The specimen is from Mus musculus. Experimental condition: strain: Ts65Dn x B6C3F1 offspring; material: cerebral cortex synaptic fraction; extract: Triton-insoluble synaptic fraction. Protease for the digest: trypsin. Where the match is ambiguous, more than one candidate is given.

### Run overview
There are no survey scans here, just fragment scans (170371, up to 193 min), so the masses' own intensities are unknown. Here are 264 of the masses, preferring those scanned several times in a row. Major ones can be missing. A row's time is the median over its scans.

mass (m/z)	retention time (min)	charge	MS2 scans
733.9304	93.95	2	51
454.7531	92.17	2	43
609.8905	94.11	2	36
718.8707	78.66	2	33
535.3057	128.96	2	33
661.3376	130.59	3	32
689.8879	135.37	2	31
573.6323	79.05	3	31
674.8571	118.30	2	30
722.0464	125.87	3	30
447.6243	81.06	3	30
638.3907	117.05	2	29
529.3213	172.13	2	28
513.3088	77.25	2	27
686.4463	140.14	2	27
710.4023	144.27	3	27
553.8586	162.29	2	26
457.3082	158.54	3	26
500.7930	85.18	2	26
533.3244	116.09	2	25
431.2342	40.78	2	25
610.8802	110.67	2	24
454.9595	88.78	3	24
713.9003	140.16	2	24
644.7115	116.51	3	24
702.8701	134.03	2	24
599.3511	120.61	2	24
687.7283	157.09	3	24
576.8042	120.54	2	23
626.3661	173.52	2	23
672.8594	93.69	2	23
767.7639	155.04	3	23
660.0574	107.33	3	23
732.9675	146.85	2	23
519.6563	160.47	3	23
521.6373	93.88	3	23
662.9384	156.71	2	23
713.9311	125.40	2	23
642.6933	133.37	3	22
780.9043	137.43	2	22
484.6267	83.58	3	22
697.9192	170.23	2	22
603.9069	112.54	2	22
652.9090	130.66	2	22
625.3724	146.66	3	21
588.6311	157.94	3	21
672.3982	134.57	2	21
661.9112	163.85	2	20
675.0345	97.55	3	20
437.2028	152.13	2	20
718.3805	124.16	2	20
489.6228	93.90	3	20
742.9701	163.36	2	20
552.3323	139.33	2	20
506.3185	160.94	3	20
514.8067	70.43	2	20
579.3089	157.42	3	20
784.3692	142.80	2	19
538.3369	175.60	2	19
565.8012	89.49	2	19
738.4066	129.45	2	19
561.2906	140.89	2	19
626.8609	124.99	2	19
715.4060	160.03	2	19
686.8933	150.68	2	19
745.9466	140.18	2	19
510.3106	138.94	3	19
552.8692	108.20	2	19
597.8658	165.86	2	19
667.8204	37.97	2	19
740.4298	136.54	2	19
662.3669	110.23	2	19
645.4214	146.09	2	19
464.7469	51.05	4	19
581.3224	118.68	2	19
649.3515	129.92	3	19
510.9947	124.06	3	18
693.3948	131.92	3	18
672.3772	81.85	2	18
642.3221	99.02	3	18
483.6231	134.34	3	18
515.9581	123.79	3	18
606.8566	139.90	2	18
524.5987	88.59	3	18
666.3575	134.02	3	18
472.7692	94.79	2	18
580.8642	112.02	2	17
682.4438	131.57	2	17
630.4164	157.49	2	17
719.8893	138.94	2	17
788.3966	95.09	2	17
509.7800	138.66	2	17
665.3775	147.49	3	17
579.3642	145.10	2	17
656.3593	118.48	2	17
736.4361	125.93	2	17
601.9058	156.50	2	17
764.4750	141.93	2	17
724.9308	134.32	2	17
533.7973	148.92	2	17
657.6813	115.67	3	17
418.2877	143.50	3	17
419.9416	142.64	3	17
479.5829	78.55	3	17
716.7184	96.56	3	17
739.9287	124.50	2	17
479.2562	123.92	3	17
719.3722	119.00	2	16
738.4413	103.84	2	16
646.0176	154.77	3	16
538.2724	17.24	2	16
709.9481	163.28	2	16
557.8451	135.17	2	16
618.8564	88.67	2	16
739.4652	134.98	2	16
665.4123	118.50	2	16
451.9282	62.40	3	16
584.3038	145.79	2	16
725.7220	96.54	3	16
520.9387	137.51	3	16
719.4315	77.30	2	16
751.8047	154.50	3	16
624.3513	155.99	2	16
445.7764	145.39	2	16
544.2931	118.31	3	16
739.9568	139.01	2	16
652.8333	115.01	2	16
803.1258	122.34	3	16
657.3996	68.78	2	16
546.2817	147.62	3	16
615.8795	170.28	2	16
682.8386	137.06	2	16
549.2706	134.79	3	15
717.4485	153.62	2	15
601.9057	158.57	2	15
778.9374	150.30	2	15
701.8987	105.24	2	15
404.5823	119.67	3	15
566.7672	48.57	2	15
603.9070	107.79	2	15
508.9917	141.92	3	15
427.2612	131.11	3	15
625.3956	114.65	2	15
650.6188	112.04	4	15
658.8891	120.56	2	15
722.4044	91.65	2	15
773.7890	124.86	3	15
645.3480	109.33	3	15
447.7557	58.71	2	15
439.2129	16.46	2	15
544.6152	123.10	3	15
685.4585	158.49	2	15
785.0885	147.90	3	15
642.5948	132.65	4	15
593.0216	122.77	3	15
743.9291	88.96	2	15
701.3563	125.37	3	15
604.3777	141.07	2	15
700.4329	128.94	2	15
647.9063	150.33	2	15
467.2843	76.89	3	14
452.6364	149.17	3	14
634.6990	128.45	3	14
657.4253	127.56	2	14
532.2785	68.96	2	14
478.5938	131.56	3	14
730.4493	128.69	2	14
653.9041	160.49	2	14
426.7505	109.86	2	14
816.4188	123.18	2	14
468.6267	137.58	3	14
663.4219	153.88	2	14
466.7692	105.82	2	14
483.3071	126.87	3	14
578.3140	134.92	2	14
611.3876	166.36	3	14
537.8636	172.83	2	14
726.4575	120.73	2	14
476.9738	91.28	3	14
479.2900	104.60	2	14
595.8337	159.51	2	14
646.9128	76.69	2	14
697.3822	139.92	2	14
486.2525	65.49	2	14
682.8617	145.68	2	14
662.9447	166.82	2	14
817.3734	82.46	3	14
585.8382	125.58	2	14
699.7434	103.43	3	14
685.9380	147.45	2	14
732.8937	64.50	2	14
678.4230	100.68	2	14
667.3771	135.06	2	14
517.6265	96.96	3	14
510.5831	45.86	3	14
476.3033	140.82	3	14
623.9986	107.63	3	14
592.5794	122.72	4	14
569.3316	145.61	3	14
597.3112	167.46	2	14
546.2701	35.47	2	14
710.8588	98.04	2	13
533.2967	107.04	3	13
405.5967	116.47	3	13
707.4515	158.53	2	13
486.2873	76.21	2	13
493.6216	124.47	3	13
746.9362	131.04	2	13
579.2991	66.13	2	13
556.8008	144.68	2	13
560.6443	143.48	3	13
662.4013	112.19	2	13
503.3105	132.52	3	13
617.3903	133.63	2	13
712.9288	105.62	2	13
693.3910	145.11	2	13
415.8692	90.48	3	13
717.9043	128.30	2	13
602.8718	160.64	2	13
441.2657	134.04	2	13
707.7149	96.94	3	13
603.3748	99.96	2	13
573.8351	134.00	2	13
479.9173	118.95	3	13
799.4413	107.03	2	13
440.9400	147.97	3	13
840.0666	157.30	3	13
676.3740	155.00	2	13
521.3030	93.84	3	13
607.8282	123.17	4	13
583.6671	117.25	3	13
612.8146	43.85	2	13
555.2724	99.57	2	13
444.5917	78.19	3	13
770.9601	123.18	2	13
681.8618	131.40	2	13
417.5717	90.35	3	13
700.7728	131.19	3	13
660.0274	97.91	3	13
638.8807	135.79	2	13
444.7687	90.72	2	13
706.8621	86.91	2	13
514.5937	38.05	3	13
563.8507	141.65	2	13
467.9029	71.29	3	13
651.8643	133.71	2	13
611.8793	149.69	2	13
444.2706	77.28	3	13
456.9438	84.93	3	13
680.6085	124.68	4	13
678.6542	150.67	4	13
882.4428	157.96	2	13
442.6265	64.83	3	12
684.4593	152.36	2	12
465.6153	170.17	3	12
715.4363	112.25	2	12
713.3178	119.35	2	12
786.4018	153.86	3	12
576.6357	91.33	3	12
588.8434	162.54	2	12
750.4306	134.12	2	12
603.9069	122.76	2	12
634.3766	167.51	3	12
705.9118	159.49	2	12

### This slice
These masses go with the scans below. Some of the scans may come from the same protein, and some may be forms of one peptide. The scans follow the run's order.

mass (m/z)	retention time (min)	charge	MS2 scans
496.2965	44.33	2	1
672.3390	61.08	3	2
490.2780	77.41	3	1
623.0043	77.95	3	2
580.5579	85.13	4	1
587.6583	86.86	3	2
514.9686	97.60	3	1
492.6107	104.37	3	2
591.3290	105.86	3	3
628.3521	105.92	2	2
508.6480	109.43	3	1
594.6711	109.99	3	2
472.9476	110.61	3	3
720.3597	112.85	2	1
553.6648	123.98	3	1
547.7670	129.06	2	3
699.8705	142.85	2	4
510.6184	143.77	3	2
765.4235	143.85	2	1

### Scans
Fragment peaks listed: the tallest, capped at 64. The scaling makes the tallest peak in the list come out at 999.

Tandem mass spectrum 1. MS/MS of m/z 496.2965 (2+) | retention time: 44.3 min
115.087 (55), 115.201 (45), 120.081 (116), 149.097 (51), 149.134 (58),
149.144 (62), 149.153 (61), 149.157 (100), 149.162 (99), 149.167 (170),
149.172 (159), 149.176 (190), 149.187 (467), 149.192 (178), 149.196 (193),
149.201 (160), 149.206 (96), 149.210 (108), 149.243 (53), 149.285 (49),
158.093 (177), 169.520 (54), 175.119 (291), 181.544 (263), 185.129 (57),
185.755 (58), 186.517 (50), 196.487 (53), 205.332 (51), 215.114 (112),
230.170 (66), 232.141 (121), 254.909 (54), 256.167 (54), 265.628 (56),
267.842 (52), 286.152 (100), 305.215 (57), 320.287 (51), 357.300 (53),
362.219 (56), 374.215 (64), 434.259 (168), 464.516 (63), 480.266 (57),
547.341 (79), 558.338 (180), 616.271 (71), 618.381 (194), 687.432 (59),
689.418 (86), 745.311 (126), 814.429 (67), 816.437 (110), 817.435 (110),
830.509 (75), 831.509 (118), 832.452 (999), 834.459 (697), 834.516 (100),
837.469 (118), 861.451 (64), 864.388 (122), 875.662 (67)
Peak labels: 158.093 (y1-NH3) | 175.119 (y1) | 215.114 (y2-NH3) | 232.141 (y2) | 286.152 (y3-NH3) | 305.215 (cleaved tag) | 374.215 (y4) | 434.259 (b1) | 547.341 (b2) | 558.338 (y6) | 618.381 (b3) | 689.418 (b4)
Top candidate: [TMTpro]-ELAAAGR (high, 98%)

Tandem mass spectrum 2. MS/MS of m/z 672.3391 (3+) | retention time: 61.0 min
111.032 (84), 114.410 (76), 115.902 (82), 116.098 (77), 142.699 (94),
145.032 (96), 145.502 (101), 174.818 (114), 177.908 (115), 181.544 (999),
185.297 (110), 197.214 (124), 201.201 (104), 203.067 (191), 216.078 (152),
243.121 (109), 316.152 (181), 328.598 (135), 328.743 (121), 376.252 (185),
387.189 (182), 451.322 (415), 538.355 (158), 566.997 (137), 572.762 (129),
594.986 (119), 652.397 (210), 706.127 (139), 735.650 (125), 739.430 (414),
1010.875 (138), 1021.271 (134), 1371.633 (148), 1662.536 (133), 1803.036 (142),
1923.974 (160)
Peak labels: 203.067 (b2) | 316.152 (b3) | 387.189 (b4) | 451.322 (y1) | 538.355 (y2) | 652.397 (y3) | 739.430 (y4)
Top candidate: SDIAAAQQSGM[Oxidation]SLSNSK[TMTpro] (fairly high, 90%)

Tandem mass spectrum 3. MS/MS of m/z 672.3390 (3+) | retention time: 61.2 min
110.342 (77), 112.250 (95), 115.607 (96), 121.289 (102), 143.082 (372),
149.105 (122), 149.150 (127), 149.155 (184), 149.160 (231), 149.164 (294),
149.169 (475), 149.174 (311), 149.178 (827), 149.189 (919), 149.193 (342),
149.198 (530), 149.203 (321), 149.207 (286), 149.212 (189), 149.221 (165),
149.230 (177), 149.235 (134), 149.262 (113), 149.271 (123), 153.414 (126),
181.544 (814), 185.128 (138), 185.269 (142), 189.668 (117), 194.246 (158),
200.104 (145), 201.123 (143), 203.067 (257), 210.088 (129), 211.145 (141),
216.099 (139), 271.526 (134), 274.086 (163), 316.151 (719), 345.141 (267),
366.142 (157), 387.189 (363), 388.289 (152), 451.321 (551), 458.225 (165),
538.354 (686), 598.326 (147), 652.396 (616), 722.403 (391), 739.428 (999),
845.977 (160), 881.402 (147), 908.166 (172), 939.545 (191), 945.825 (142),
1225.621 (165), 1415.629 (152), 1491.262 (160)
The same precursor as scan 2 and at about the same time. Recurring here: that scan's b2, b3, b4, y1, y2, y3 and y4.
Peak labels: 203.067 (b2) | 316.151 (b3) | 387.189 (b4) | 451.321 (y1) | 458.225 (b5) | 538.354 (y2) | 652.396 (y3) | 722.403 (y4-NH3) | 739.428 (y4) | 939.545 (y6)
Top candidate: SDIAAAQQSGM[Oxidation]SLSNSK[TMTpro] (high, 99%)

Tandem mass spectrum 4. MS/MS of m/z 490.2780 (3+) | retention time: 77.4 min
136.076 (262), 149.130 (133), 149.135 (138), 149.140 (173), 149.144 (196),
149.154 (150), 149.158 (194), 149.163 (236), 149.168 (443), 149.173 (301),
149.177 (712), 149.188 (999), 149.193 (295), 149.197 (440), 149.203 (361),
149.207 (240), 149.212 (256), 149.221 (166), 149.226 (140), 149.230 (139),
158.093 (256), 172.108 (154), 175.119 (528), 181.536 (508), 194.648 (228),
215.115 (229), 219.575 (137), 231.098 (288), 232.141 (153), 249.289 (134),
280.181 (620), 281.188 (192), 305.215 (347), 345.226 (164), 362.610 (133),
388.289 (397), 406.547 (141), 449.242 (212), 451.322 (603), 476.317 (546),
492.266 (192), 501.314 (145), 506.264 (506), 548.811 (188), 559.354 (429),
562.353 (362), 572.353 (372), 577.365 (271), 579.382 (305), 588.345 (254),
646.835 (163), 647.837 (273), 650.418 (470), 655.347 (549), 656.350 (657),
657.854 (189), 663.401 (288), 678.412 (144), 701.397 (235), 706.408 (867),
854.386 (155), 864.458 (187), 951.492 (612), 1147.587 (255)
Peak labels: 136.076 (Y immonium) | 158.093 (y1-NH3) | 175.119 (y1) | 215.115 (y2-NH3) | 232.141 (y2) | 305.215 (cleaved tag) | 345.226 (y3) | 449.242 (b5++) | 501.314 (b2-NH3) | 506.264 (b6++) | 572.353 (y5) | 588.345 (b3-NH3) | 701.397 (y6) | 864.458 (y7) | 951.492 (y8)
Top candidate: [TMTpro]-GRSYENLLGR (high, 99%)

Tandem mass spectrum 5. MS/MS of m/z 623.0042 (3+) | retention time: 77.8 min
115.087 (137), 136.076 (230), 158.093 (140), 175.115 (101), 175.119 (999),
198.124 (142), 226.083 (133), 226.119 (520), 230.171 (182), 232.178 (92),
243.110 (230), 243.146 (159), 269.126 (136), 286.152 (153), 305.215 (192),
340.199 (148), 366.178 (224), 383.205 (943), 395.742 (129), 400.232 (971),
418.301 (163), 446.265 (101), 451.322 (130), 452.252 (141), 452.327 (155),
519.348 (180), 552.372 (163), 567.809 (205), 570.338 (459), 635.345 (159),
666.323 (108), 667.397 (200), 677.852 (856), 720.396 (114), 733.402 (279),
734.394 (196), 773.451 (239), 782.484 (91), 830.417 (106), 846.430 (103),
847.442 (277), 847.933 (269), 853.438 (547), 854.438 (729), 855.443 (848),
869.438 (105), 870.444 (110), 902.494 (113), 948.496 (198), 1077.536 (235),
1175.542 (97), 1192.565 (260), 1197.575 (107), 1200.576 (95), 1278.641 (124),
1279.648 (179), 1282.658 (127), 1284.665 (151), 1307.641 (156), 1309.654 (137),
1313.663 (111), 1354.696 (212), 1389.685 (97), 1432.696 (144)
Peak labels: 136.076 (Y immonium) | 158.093 (y1-NH3) | 175.119 (y1) | 198.124 (int PQ-CO) | 226.119 (int PQ) | 286.152 (y2-NH3) | 305.215 (cleaved tag) | 383.205 (y3-NH3) | 395.742 (b4++) | 400.232 (y3) | 418.301 (b1) | 519.348 (b2) | 567.809 (b7++) | 570.338 (y5) | 666.323 (y11-NH3++) | 677.852 (b9++) | 733.402 (y6) | 734.394 (b10++) | 773.451 (b4-NH3) | 830.417 (y7-NH3) | 847.442 (y7) | 902.494 (b5-NH3) | 948.496 (y8) | 1077.536 (y9) | 1175.542 (y10-NH3) | 1192.565 (y10) | 1354.696 (b9) | 1432.696 (y12-NH3)
Top candidate: [TMTpro]-LTRDETNYGIPQR (high, 99%)

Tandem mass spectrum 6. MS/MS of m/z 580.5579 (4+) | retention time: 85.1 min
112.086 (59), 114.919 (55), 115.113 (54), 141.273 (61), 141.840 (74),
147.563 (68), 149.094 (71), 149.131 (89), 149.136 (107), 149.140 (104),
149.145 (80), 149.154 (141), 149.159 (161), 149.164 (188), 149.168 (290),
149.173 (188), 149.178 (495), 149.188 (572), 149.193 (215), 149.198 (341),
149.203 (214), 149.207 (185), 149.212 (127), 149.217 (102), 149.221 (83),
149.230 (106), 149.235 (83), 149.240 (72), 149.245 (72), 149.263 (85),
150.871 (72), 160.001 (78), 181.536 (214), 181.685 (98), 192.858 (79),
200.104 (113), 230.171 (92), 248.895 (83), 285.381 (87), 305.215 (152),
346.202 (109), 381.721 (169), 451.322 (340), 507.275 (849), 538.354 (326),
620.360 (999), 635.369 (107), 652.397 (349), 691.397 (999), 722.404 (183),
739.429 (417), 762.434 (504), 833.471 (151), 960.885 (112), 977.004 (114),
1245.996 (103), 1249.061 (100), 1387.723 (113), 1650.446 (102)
Relative to scan 2, this peptide measures about 304.21 Da heavier. Shared peaks include scan 2's y1, y2, y3 and y4. Moved by the same mass: scan 2's b2 to 507.275, b3 to 620.360, b4 to 691.397.
Peak labels: 200.104 (int AQ) | 305.215 (cleaved tag) | 451.322 (y1) | 507.275 (b2) | 538.354 (y2) | 620.360 (b3) | 635.369 (y3-NH3) | 652.397 (y3) | 691.397 (b4) | 722.404 (y4-NH3) | 739.429 (y4) | 762.434 (b5) | 833.471 (b6)
Top candidate: [TMTpro]-SDIAAAQQSGM[Oxidation]SLSNSK[TMTpro] (high, 99%)

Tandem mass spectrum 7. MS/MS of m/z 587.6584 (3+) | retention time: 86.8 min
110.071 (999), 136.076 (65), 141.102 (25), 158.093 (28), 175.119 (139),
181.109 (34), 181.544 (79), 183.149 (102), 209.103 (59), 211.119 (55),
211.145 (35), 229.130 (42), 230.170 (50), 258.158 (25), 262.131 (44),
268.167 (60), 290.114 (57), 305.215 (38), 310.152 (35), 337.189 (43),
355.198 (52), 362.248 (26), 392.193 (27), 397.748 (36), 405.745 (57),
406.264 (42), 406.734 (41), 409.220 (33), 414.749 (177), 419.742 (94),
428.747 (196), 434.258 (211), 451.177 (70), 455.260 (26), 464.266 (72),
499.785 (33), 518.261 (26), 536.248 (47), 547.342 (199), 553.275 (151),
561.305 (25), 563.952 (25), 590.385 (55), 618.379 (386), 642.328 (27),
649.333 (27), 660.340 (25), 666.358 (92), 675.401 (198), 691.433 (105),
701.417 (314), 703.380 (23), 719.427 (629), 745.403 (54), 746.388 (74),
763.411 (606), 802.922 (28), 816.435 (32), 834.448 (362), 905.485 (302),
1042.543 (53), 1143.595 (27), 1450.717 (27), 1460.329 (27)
Peak labels: 110.071 (H immonium) | 136.076 (Y immonium) | 158.093 (y1-NH3) | 175.119 (y1) | 181.109 (int HA-CO) | 183.149 (int PL-CO) | 209.103 (int HA) | 211.145 (int PL) | 229.130 (y2-NH3) | 268.167 (int PLG) | 305.215 (cleaved tag) | 310.152 (int ATH) | 355.198 (int PLGS) | 392.193 (y3-NH3) | 406.264 (a1) | 409.220 (y3) | 419.742 (b5-H2O++) | 428.747 (b5++) | 434.258 (b1) | 455.260 (b6-H2O++) | 464.266 (b6++) | 499.785 (b7++) | 518.261 (int PLGSY) | 536.248 (y5-NH3) | 547.342 (b2) | 553.275 (y5) | 590.385 (a3) | 618.379 (b3) | 649.333 (y6-NH3) | 666.358 (y6) | 691.433 (a4) | 701.417 (b4-H2O) | 719.427 (b4) | 745.403 (y7-H2O) | 746.388 (y7-NH3) | 763.411 (y7) | 816.435 (y8-H2O) | 834.448 (y8) | 905.485 (y9) | 1042.543 (y10) | 1143.595 (y11)
Top candidate: [TMTpro]-ELATHAAPLGSYAR (high, 99%)

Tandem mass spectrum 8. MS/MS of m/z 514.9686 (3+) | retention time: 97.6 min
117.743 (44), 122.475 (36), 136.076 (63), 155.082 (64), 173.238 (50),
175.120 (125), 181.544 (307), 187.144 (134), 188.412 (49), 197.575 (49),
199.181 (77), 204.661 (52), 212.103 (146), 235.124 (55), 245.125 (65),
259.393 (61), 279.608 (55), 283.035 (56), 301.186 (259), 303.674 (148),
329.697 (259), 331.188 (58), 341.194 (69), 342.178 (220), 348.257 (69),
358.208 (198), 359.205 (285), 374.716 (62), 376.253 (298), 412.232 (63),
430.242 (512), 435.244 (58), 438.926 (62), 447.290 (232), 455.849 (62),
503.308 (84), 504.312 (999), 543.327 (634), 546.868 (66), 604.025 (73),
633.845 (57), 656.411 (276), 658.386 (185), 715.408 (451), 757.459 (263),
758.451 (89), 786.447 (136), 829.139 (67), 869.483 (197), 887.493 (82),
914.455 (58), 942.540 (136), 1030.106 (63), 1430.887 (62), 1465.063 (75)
Peak labels: 155.082 (int GP) | 175.120 (y1) | 212.103 (int GPG) | 245.125 (y2-NH3) | 341.194 (y3-H2O) | 342.178 (y3-NH3) | 348.257 (a1) | 359.205 (y3) | 376.253 (b1) | 412.232 (y4-H2O) | 430.242 (y4) | 447.290 (b2) | 504.312 (b3) | 543.327 (y5) | 656.411 (y6) | 658.386 (b5) | 715.408 (b6) | 757.459 (y7) | 758.451 (a7) | 786.447 (b7) | 869.483 (b8-H2O) | 887.493 (b8) | 942.540 (y10)
Top candidate: [TMTpro]-AAGPGGATLLAPSR (high, 99%)

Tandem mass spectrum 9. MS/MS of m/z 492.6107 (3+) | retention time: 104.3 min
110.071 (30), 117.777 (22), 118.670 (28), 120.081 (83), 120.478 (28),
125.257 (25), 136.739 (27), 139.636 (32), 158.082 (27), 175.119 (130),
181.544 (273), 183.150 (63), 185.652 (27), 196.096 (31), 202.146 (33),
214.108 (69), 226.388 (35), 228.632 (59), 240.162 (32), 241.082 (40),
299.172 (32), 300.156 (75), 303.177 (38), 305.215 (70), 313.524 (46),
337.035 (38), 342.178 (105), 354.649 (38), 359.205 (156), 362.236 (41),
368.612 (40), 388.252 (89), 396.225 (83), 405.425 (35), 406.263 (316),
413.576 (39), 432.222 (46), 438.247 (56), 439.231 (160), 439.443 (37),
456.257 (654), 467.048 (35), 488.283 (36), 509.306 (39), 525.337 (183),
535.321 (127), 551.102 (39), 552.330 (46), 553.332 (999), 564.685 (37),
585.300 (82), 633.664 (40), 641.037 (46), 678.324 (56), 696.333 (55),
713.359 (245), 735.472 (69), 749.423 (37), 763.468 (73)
Peak labels: 120.081 (F immonium) | 175.119 (y1) | 228.632 (y4++) | 305.215 (cleaved tag) | 342.178 (y3-NH3) | 359.205 (y3) | 406.263 (b1) | 438.247 (y4-H2O) | 439.231 (y4-NH3) | 456.257 (y4) | 525.337 (a2) | 535.321 (b2-H2O) | 553.332 (b2) | 585.300 (y5) | 696.333 (y6-NH3) | 713.359 (y6) | 735.472 (a4) | 763.468 (b4)
Top candidate: [TMTpro]-TFPIQEPPSR (high, 99%)

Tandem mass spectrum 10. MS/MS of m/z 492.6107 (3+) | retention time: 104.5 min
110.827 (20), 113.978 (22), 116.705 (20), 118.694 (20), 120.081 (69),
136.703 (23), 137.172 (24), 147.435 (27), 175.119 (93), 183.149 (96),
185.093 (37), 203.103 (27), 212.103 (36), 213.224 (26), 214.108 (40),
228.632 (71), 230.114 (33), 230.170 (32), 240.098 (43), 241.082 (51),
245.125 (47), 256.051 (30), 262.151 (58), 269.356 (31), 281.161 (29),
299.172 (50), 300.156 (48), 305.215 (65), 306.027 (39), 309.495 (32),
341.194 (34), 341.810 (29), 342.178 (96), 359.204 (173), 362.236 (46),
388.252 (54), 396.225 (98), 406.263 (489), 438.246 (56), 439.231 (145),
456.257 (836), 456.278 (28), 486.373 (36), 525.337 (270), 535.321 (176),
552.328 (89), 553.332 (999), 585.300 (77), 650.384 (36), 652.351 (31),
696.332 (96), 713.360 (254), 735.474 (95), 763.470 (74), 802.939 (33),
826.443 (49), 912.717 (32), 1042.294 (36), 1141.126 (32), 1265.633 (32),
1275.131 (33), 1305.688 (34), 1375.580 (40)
The same precursor as scan 9 and at about the same time. Recurring here: scan 9's b2, b4, y1, y3, y4, y4++, y5 and y6.
Peak labels: 120.081 (F immonium) | 175.119 (y1) | 185.093 (int PS) | 228.632 (y4++) | 245.125 (y2-NH3) | 262.151 (y2) | 305.215 (cleaved tag) | 341.194 (y3-H2O) | 342.178 (y3-NH3) | 359.204 (y3) | 406.263 (b1) | 438.246 (y4-H2O) | 439.231 (y4-NH3) | 456.257 (y4) | 525.337 (a2) | 535.321 (b2-H2O) | 553.332 (b2) | 585.300 (y5) | 650.384 (b3) | 696.332 (y6-NH3) | 713.360 (y6) | 735.474 (a4) | 763.470 (b4) | 826.443 (y7)
Top candidate: [TMTpro]-TFPIQEPPSR (high, 99%)

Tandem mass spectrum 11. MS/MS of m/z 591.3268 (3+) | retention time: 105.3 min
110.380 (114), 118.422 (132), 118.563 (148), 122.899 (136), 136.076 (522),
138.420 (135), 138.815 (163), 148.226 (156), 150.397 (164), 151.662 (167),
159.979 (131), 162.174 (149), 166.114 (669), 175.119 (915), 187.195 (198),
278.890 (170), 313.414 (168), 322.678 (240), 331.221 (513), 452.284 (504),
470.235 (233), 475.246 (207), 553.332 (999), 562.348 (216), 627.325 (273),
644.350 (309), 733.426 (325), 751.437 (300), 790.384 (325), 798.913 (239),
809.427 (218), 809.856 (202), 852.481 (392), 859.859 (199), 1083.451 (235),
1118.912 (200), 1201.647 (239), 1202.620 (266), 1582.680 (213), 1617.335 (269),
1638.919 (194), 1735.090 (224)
Peak labels: 136.076 (Y immonium) | 166.114 (y2++) | 175.119 (y1) | 322.678 (y5++) | 331.221 (y2) | 452.284 (b1) | 470.235 (int PTDR) | 553.332 (b2) | 627.325 (y5-NH3) | 644.350 (y5) | 733.426 (b4-H2O) | 751.437 (b4) | 790.384 (y6-NH3) | 852.481 (b5) | 1202.620 (y10-NH3)
Top candidate: [TMTpro]-FTPTTIYPTDRR (high, 99%)

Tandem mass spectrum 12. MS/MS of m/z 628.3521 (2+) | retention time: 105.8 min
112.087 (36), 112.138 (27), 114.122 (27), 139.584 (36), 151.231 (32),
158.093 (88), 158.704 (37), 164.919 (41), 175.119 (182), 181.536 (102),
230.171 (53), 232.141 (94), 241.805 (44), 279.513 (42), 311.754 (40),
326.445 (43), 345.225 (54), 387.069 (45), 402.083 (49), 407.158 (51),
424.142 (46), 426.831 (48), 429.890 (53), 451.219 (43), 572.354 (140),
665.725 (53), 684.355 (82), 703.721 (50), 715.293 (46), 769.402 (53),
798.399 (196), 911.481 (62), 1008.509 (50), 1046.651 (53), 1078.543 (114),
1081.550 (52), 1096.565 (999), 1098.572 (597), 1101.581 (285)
Compared with scan 4, the neutral mass is about 213.12 Da lighter. The peaks in common include that scan's y1, y2, y3 and y5.
Peak labels: 112.087 (R-NH3 immonium) | 158.093 (y1-NH3) | 175.119 (y1) | 232.141 (y2) | 345.225 (y3) | 407.158 (int YEN) | 572.354 (y5) | 684.355 (b3) | 798.399 (b4) | 911.481 (b5)
Top candidate: [TMTpro]-SYENLLGR (high, 98%)

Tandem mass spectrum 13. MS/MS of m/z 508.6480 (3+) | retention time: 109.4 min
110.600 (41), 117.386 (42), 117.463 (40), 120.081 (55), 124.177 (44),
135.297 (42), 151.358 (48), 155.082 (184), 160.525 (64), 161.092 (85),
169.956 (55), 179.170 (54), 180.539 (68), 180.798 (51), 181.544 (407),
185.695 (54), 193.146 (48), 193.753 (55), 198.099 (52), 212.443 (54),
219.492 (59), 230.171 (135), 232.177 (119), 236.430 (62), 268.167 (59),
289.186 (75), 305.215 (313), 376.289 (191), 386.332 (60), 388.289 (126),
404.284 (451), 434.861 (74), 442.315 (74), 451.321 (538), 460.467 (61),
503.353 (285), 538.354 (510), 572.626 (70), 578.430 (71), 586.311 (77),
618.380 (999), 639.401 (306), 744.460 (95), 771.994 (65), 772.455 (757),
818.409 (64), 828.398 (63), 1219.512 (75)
Peak labels: 155.082 (int PG) | 268.167 (int PGL) | 305.215 (cleaved tag) | 376.289 (a1) | 404.284 (b1) | 451.321 (y1) | 503.353 (b2) | 538.354 (y2) | 618.380 (b3) | 639.401 (y3) | 744.460 (a5) | 772.455 (b5)
Top candidate: [TMTpro]-VVDPGLTSK[TMTpro] (high, 99%)

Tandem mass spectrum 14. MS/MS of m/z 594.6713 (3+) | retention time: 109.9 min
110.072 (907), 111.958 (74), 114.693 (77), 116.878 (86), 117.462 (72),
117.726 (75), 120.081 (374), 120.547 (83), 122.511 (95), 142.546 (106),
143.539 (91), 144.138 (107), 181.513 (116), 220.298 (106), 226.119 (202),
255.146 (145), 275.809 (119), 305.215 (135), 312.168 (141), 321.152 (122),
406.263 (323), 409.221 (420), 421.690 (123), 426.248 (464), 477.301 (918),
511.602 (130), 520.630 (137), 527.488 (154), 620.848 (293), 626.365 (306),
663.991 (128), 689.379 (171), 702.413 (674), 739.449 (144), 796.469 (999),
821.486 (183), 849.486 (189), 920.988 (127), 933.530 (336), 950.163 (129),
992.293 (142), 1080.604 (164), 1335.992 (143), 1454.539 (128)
Peak labels: 110.072 (H immonium) | 120.081 (F immonium) | 226.119 (int PQ) | 255.146 (y2-NH3) | 305.215 (cleaved tag) | 312.168 (y3-NH3) | 406.263 (b1) | 409.221 (y4-NH3) | 426.248 (y4) | 477.301 (b2) | 626.365 (y6) | 702.413 (b4) | 739.449 (y7) | 796.469 (y8) | 821.486 (a5) | 849.486 (b5) | 933.530 (y9) | 1080.604 (y10)
Top candidate: [TMTpro]-TAPQFHGLTVPGPR (high, 99%)

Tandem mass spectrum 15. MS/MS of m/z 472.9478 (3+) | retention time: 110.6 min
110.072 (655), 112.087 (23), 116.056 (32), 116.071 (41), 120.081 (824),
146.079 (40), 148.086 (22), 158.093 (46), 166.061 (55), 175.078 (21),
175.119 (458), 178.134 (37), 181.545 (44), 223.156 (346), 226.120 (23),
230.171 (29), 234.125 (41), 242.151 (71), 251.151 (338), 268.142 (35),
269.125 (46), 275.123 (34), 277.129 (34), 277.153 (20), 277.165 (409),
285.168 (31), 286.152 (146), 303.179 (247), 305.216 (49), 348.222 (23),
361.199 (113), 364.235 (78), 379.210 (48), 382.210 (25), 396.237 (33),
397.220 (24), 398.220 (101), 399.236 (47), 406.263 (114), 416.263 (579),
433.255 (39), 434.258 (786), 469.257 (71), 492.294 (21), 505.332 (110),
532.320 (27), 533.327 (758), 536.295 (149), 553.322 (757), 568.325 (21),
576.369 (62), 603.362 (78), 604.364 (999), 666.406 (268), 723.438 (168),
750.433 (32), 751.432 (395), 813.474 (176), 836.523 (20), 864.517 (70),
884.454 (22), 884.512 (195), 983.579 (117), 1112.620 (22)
Peak labels: 110.072 (H immonium) | 112.087 (R-NH3 immonium) | 120.081 (F immonium) | 158.093 (y1-NH3) | 175.119 (y1) | 223.156 (int IH-CO) | 242.151 (int IQ) | 251.151 (int IH) | 277.165 (y4++) | 285.168 (y2-H2O) | 286.152 (y2-NH3) | 303.179 (y2) | 305.216 (cleaved tag) | 364.235 (int IHI) | 379.210 (int HIQ) | 398.220 (int FIH) | 399.236 (y3-NH3) | 406.263 (a1) | 416.263 (y3) | 434.258 (b1) | 469.257 (int AFIH) | 492.294 (y8++) | 505.332 (a2) | 533.327 (b2) | 536.295 (y4-NH3) | 553.322 (y4) | 576.369 (a3) | 604.364 (b3) | 666.406 (y5) | 723.438 (a4) | 751.432 (b4) | 813.474 (y6) | 836.523 (a5) | 864.517 (b5) | 884.512 (y7) | 983.579 (y8)
Top candidate: [TMTpro]-EVAFIHIQR (high, 99%)

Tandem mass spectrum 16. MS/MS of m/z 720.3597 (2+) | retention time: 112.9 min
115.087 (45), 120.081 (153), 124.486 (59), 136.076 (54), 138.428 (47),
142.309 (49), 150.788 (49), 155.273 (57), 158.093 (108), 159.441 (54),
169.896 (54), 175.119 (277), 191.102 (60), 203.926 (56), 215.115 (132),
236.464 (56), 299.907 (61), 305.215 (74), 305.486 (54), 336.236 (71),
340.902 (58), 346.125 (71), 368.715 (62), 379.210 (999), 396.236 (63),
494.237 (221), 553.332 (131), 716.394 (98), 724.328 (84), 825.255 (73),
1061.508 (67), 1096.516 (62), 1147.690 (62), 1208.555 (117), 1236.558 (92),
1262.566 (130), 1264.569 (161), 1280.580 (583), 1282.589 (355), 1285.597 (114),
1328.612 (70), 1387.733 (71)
Peak labels: 120.081 (F immonium) | 136.076 (Y immonium) | 158.093 (y1-NH3) | 175.119 (y1) | 215.115 (y2-NH3) | 305.215 (cleaved tag) | 346.125 (int TED) | 379.210 (y3) | 494.237 (y4) | 553.332 (b2) | 716.394 (b3) | 724.328 (y6) | 1061.508 (b6)
Top candidate: [TMTpro]-TFYTEDFGR (high, 99%)

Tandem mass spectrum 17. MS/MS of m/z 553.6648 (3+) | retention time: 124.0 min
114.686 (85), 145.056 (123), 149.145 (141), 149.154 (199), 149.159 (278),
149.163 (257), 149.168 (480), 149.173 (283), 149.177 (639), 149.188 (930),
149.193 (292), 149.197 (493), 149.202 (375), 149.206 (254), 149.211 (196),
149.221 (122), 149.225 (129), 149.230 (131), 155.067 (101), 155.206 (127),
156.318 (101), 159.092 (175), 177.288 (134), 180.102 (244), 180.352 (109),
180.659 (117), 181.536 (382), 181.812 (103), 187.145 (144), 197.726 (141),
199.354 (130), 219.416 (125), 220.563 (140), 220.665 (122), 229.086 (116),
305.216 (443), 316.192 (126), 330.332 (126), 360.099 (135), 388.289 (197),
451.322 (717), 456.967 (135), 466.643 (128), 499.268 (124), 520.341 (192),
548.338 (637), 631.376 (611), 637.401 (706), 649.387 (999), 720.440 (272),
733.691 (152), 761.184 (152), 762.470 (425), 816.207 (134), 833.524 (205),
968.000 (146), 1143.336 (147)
Peak labels: 159.092 (W immonium) | 305.216 (cleaved tag) | 316.192 (b3-H2O++) | 451.322 (y1) | 520.341 (a2) | 548.338 (b2) | 631.376 (b3-H2O) | 637.401 (y2) | 649.387 (b3) | 720.440 (y3-CH4SO) | 762.470 (b4) | 833.524 (y4-CH4SO)
Top candidate: DK[TMTpro]TIIM[Oxidation]WK[TMTpro] (high, 99%)

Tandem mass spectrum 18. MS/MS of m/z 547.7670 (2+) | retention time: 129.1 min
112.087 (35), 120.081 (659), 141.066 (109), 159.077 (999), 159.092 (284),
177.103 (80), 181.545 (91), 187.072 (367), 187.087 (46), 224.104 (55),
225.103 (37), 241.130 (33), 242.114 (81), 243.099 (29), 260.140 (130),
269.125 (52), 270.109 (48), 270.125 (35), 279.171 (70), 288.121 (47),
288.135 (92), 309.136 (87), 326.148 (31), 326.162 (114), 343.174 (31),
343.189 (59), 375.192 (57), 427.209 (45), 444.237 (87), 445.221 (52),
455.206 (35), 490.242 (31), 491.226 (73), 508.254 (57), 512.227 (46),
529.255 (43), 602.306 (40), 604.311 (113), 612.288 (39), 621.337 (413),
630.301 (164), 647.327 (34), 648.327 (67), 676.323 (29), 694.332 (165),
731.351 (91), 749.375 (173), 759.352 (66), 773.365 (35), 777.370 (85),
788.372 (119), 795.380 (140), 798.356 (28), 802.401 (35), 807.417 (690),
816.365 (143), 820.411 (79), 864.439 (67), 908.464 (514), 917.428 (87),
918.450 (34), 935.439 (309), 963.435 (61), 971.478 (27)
Peak labels: 112.087 (R-NH3 immonium) | 120.081 (F immonium) | 159.077 (a2) | 159.092 (W immonium) | 187.072 (b2) | 260.140 (int TW-CO) | 270.109 (b3-H2O) | 270.125 (int TW-H2O) | 279.171 (y2) | 288.121 (b3) | 288.135 (int TW) | 343.174 (int REG) | 343.189 (int WR) | 444.237 (int TWR) | 490.242 (int REGF) | 529.255 (int WREG) | 602.306 (a5) | 604.311 (y5-NH3) | 612.288 (b5-H2O) | 621.337 (y5) | 630.301 (b5) | 788.372 (a7) | 798.356 (b7-H2O) | 807.417 (y6) | 816.365 (b7) | 908.464 (y7) | 935.439 (a8) | 963.435 (b8)
Top candidate: DATWREGFL (high, 99%)

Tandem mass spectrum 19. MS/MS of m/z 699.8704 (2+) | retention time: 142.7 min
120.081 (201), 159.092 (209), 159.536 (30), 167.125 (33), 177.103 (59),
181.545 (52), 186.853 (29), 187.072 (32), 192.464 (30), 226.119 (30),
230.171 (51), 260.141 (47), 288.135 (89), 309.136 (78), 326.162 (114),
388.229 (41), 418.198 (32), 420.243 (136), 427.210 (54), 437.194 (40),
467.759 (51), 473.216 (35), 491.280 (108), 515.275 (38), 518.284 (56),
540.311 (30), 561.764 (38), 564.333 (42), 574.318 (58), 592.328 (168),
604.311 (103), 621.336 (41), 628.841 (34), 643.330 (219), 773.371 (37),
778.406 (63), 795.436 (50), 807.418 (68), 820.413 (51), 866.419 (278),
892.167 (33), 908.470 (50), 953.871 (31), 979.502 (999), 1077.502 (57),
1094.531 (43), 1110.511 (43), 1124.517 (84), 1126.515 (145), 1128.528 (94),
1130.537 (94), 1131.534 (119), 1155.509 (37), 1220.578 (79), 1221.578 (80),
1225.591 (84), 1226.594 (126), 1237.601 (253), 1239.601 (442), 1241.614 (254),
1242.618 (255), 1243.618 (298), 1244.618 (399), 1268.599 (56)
Against scan 18, the neutral mass is about 304.21 Da heavier. Shared peaks include scan 18's y5, y6 and y7. Shifted by that mass: that scan's b2 to 491.280, b3 to 592.328.
Peak labels: 120.081 (F immonium) | 159.092 (W immonium) | 420.243 (b1) | 467.759 (b5++) | 491.280 (b2) | 515.275 (int ATWR) | 564.333 (a3) | 574.318 (b3-H2O) | 592.328 (b3) | 604.311 (y5-NH3) | 621.336 (y5) | 778.406 (b4) | 807.418 (y6) | 908.470 (y7) | 979.502 (y8)
Top candidate: [TMTpro]-DATWREGFL (high, 99%)

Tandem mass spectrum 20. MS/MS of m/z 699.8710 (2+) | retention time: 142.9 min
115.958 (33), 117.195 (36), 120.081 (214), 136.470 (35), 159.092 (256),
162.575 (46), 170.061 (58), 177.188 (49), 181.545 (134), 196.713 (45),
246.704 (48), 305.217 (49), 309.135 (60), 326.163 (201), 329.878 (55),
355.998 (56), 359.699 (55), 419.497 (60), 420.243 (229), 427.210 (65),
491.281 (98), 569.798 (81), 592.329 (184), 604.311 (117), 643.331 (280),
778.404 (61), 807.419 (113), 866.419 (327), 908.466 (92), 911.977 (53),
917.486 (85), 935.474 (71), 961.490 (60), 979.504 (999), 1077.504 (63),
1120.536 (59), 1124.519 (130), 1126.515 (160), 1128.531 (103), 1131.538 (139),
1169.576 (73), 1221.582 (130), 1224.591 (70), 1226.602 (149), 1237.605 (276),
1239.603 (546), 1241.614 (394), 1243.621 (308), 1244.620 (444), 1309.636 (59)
The same precursor as scan 19 and at about the same time. The peaks in common include that scan's b1, b2, b3, b4, y6, y7 and y8.
Peak labels: 120.081 (F immonium) | 159.092 (W immonium) | 305.217 (cleaved tag) | 420.243 (b1) | 491.281 (b2) | 592.329 (b3) | 604.311 (y5-NH3) | 778.404 (b4) | 807.419 (y6) | 908.466 (y7) | 917.486 (b5-NH3) | 961.490 (y8-H2O) | 979.504 (y8)
Top candidate: [TMTpro]-DATWREGFL (high, 98%)

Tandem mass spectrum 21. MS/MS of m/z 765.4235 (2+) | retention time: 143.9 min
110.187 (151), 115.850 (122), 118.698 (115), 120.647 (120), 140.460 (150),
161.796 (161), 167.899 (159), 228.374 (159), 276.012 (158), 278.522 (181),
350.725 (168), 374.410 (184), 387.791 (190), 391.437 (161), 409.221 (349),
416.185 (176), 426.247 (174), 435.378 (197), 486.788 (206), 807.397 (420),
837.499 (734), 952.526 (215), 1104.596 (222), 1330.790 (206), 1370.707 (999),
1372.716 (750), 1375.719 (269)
Peak labels: 409.221 (y4-NH3) | 426.247 (y4) | 807.397 (b4) | 837.499 (y8) | 952.526 (y9) | 1104.596 (b7)
Top candidate: [TMTpro]-SWDNILAPGPR (fairly high, 90%)

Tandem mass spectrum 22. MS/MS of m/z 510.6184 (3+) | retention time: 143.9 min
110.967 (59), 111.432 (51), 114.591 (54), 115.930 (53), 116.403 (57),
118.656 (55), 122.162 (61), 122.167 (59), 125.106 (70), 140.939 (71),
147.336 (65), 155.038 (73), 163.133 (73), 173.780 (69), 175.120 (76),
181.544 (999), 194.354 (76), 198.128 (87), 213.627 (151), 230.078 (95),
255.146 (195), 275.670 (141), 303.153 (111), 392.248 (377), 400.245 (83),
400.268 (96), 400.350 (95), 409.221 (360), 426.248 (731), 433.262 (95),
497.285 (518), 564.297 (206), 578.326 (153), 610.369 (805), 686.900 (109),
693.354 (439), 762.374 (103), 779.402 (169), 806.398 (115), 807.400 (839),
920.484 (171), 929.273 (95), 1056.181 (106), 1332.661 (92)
Peak labels: 175.120 (y1) | 213.627 (y4++) | 230.078 (int DN) | 255.146 (y2-NH3) | 392.248 (b1) | 409.221 (y4-NH3) | 426.248 (y4) | 497.285 (y5) | 578.326 (b2) | 610.369 (y6) | 693.354 (b3) | 779.402 (a4) | 807.400 (b4) | 920.484 (b5)
Top candidate: [TMTpro]-SWDNILAPGPR (high, 99%)

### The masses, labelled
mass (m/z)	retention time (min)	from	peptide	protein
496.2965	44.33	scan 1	[TMTpro]-ELAAAGR	Ajm1
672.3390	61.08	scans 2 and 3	SDIAAAQQSGM[Oxidation]SLSNSK[TMTpro]	Septin8
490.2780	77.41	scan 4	[TMTpro]-GRSYENLLGR	Ajm1
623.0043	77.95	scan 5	[TMTpro]-LTRDETNYGIPQR	Rack1
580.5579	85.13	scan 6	[TMTpro]-SDIAAAQQSGM[Oxidation]SLSNSK[TMTpro]	Septin8
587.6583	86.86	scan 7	[TMTpro]-ELATHAAPLGSYAR	Ajm1
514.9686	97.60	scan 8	[TMTpro]-AAGPGGATLLAPSR	Ajm1
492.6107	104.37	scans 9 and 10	[TMTpro]-TFPIQEPPSR	Ajm1
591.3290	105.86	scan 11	[TMTpro]-FTPTTIYPTDRR	Ajm1
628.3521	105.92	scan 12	[TMTpro]-SYENLLGR	Ajm1
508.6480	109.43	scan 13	[TMTpro]-VVDPGLTSK[TMTpro]	Ajm1
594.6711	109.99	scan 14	[TMTpro]-TAPQFHGLTVPGPR	Ajm1
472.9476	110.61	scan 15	[TMTpro]-EVAFIHIQR	Ajm1
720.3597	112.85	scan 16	[TMTpro]-TFYTEDFGR	Ajm1
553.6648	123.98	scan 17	DK[TMTpro]TIIM[Oxidation]WK[TMTpro]	Rack1
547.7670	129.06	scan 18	DATWREGFL	Septin8
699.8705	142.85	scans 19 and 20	[TMTpro]-DATWREGFL	Septin8
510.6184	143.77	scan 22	[TMTpro]-SWDNILAPGPR	Ajm1
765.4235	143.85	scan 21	[TMTpro]-SWDNILAPGPR	Ajm1

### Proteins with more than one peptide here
- Scans 1, 4, 7, 8, 9, 10, 11, 12, 13, 14, 15, 16, 21 and 22: 12 peptides of Apical junction component 1 homolog (Ajm1, A2AJA9). These scans cover residues 20-28, 218-231, 333-342, 373-381, 448-458, 466-475, 617-630, 784-804, 894-902 and 932-943 of its 974 residues.
- Scans 2, 3, 6, 18, 19 and 20: 2 peptides of Septin 8 (Septin8, B1AQZ0). These scans cover residues 431-447 and 476-484 of its 484 residues.
- Scans 5 and 17: 2 peptides of Small ribosomal subunit protein RACK1 (Rack1, P68040). These scans cover residues 37-57 of its 317 residues.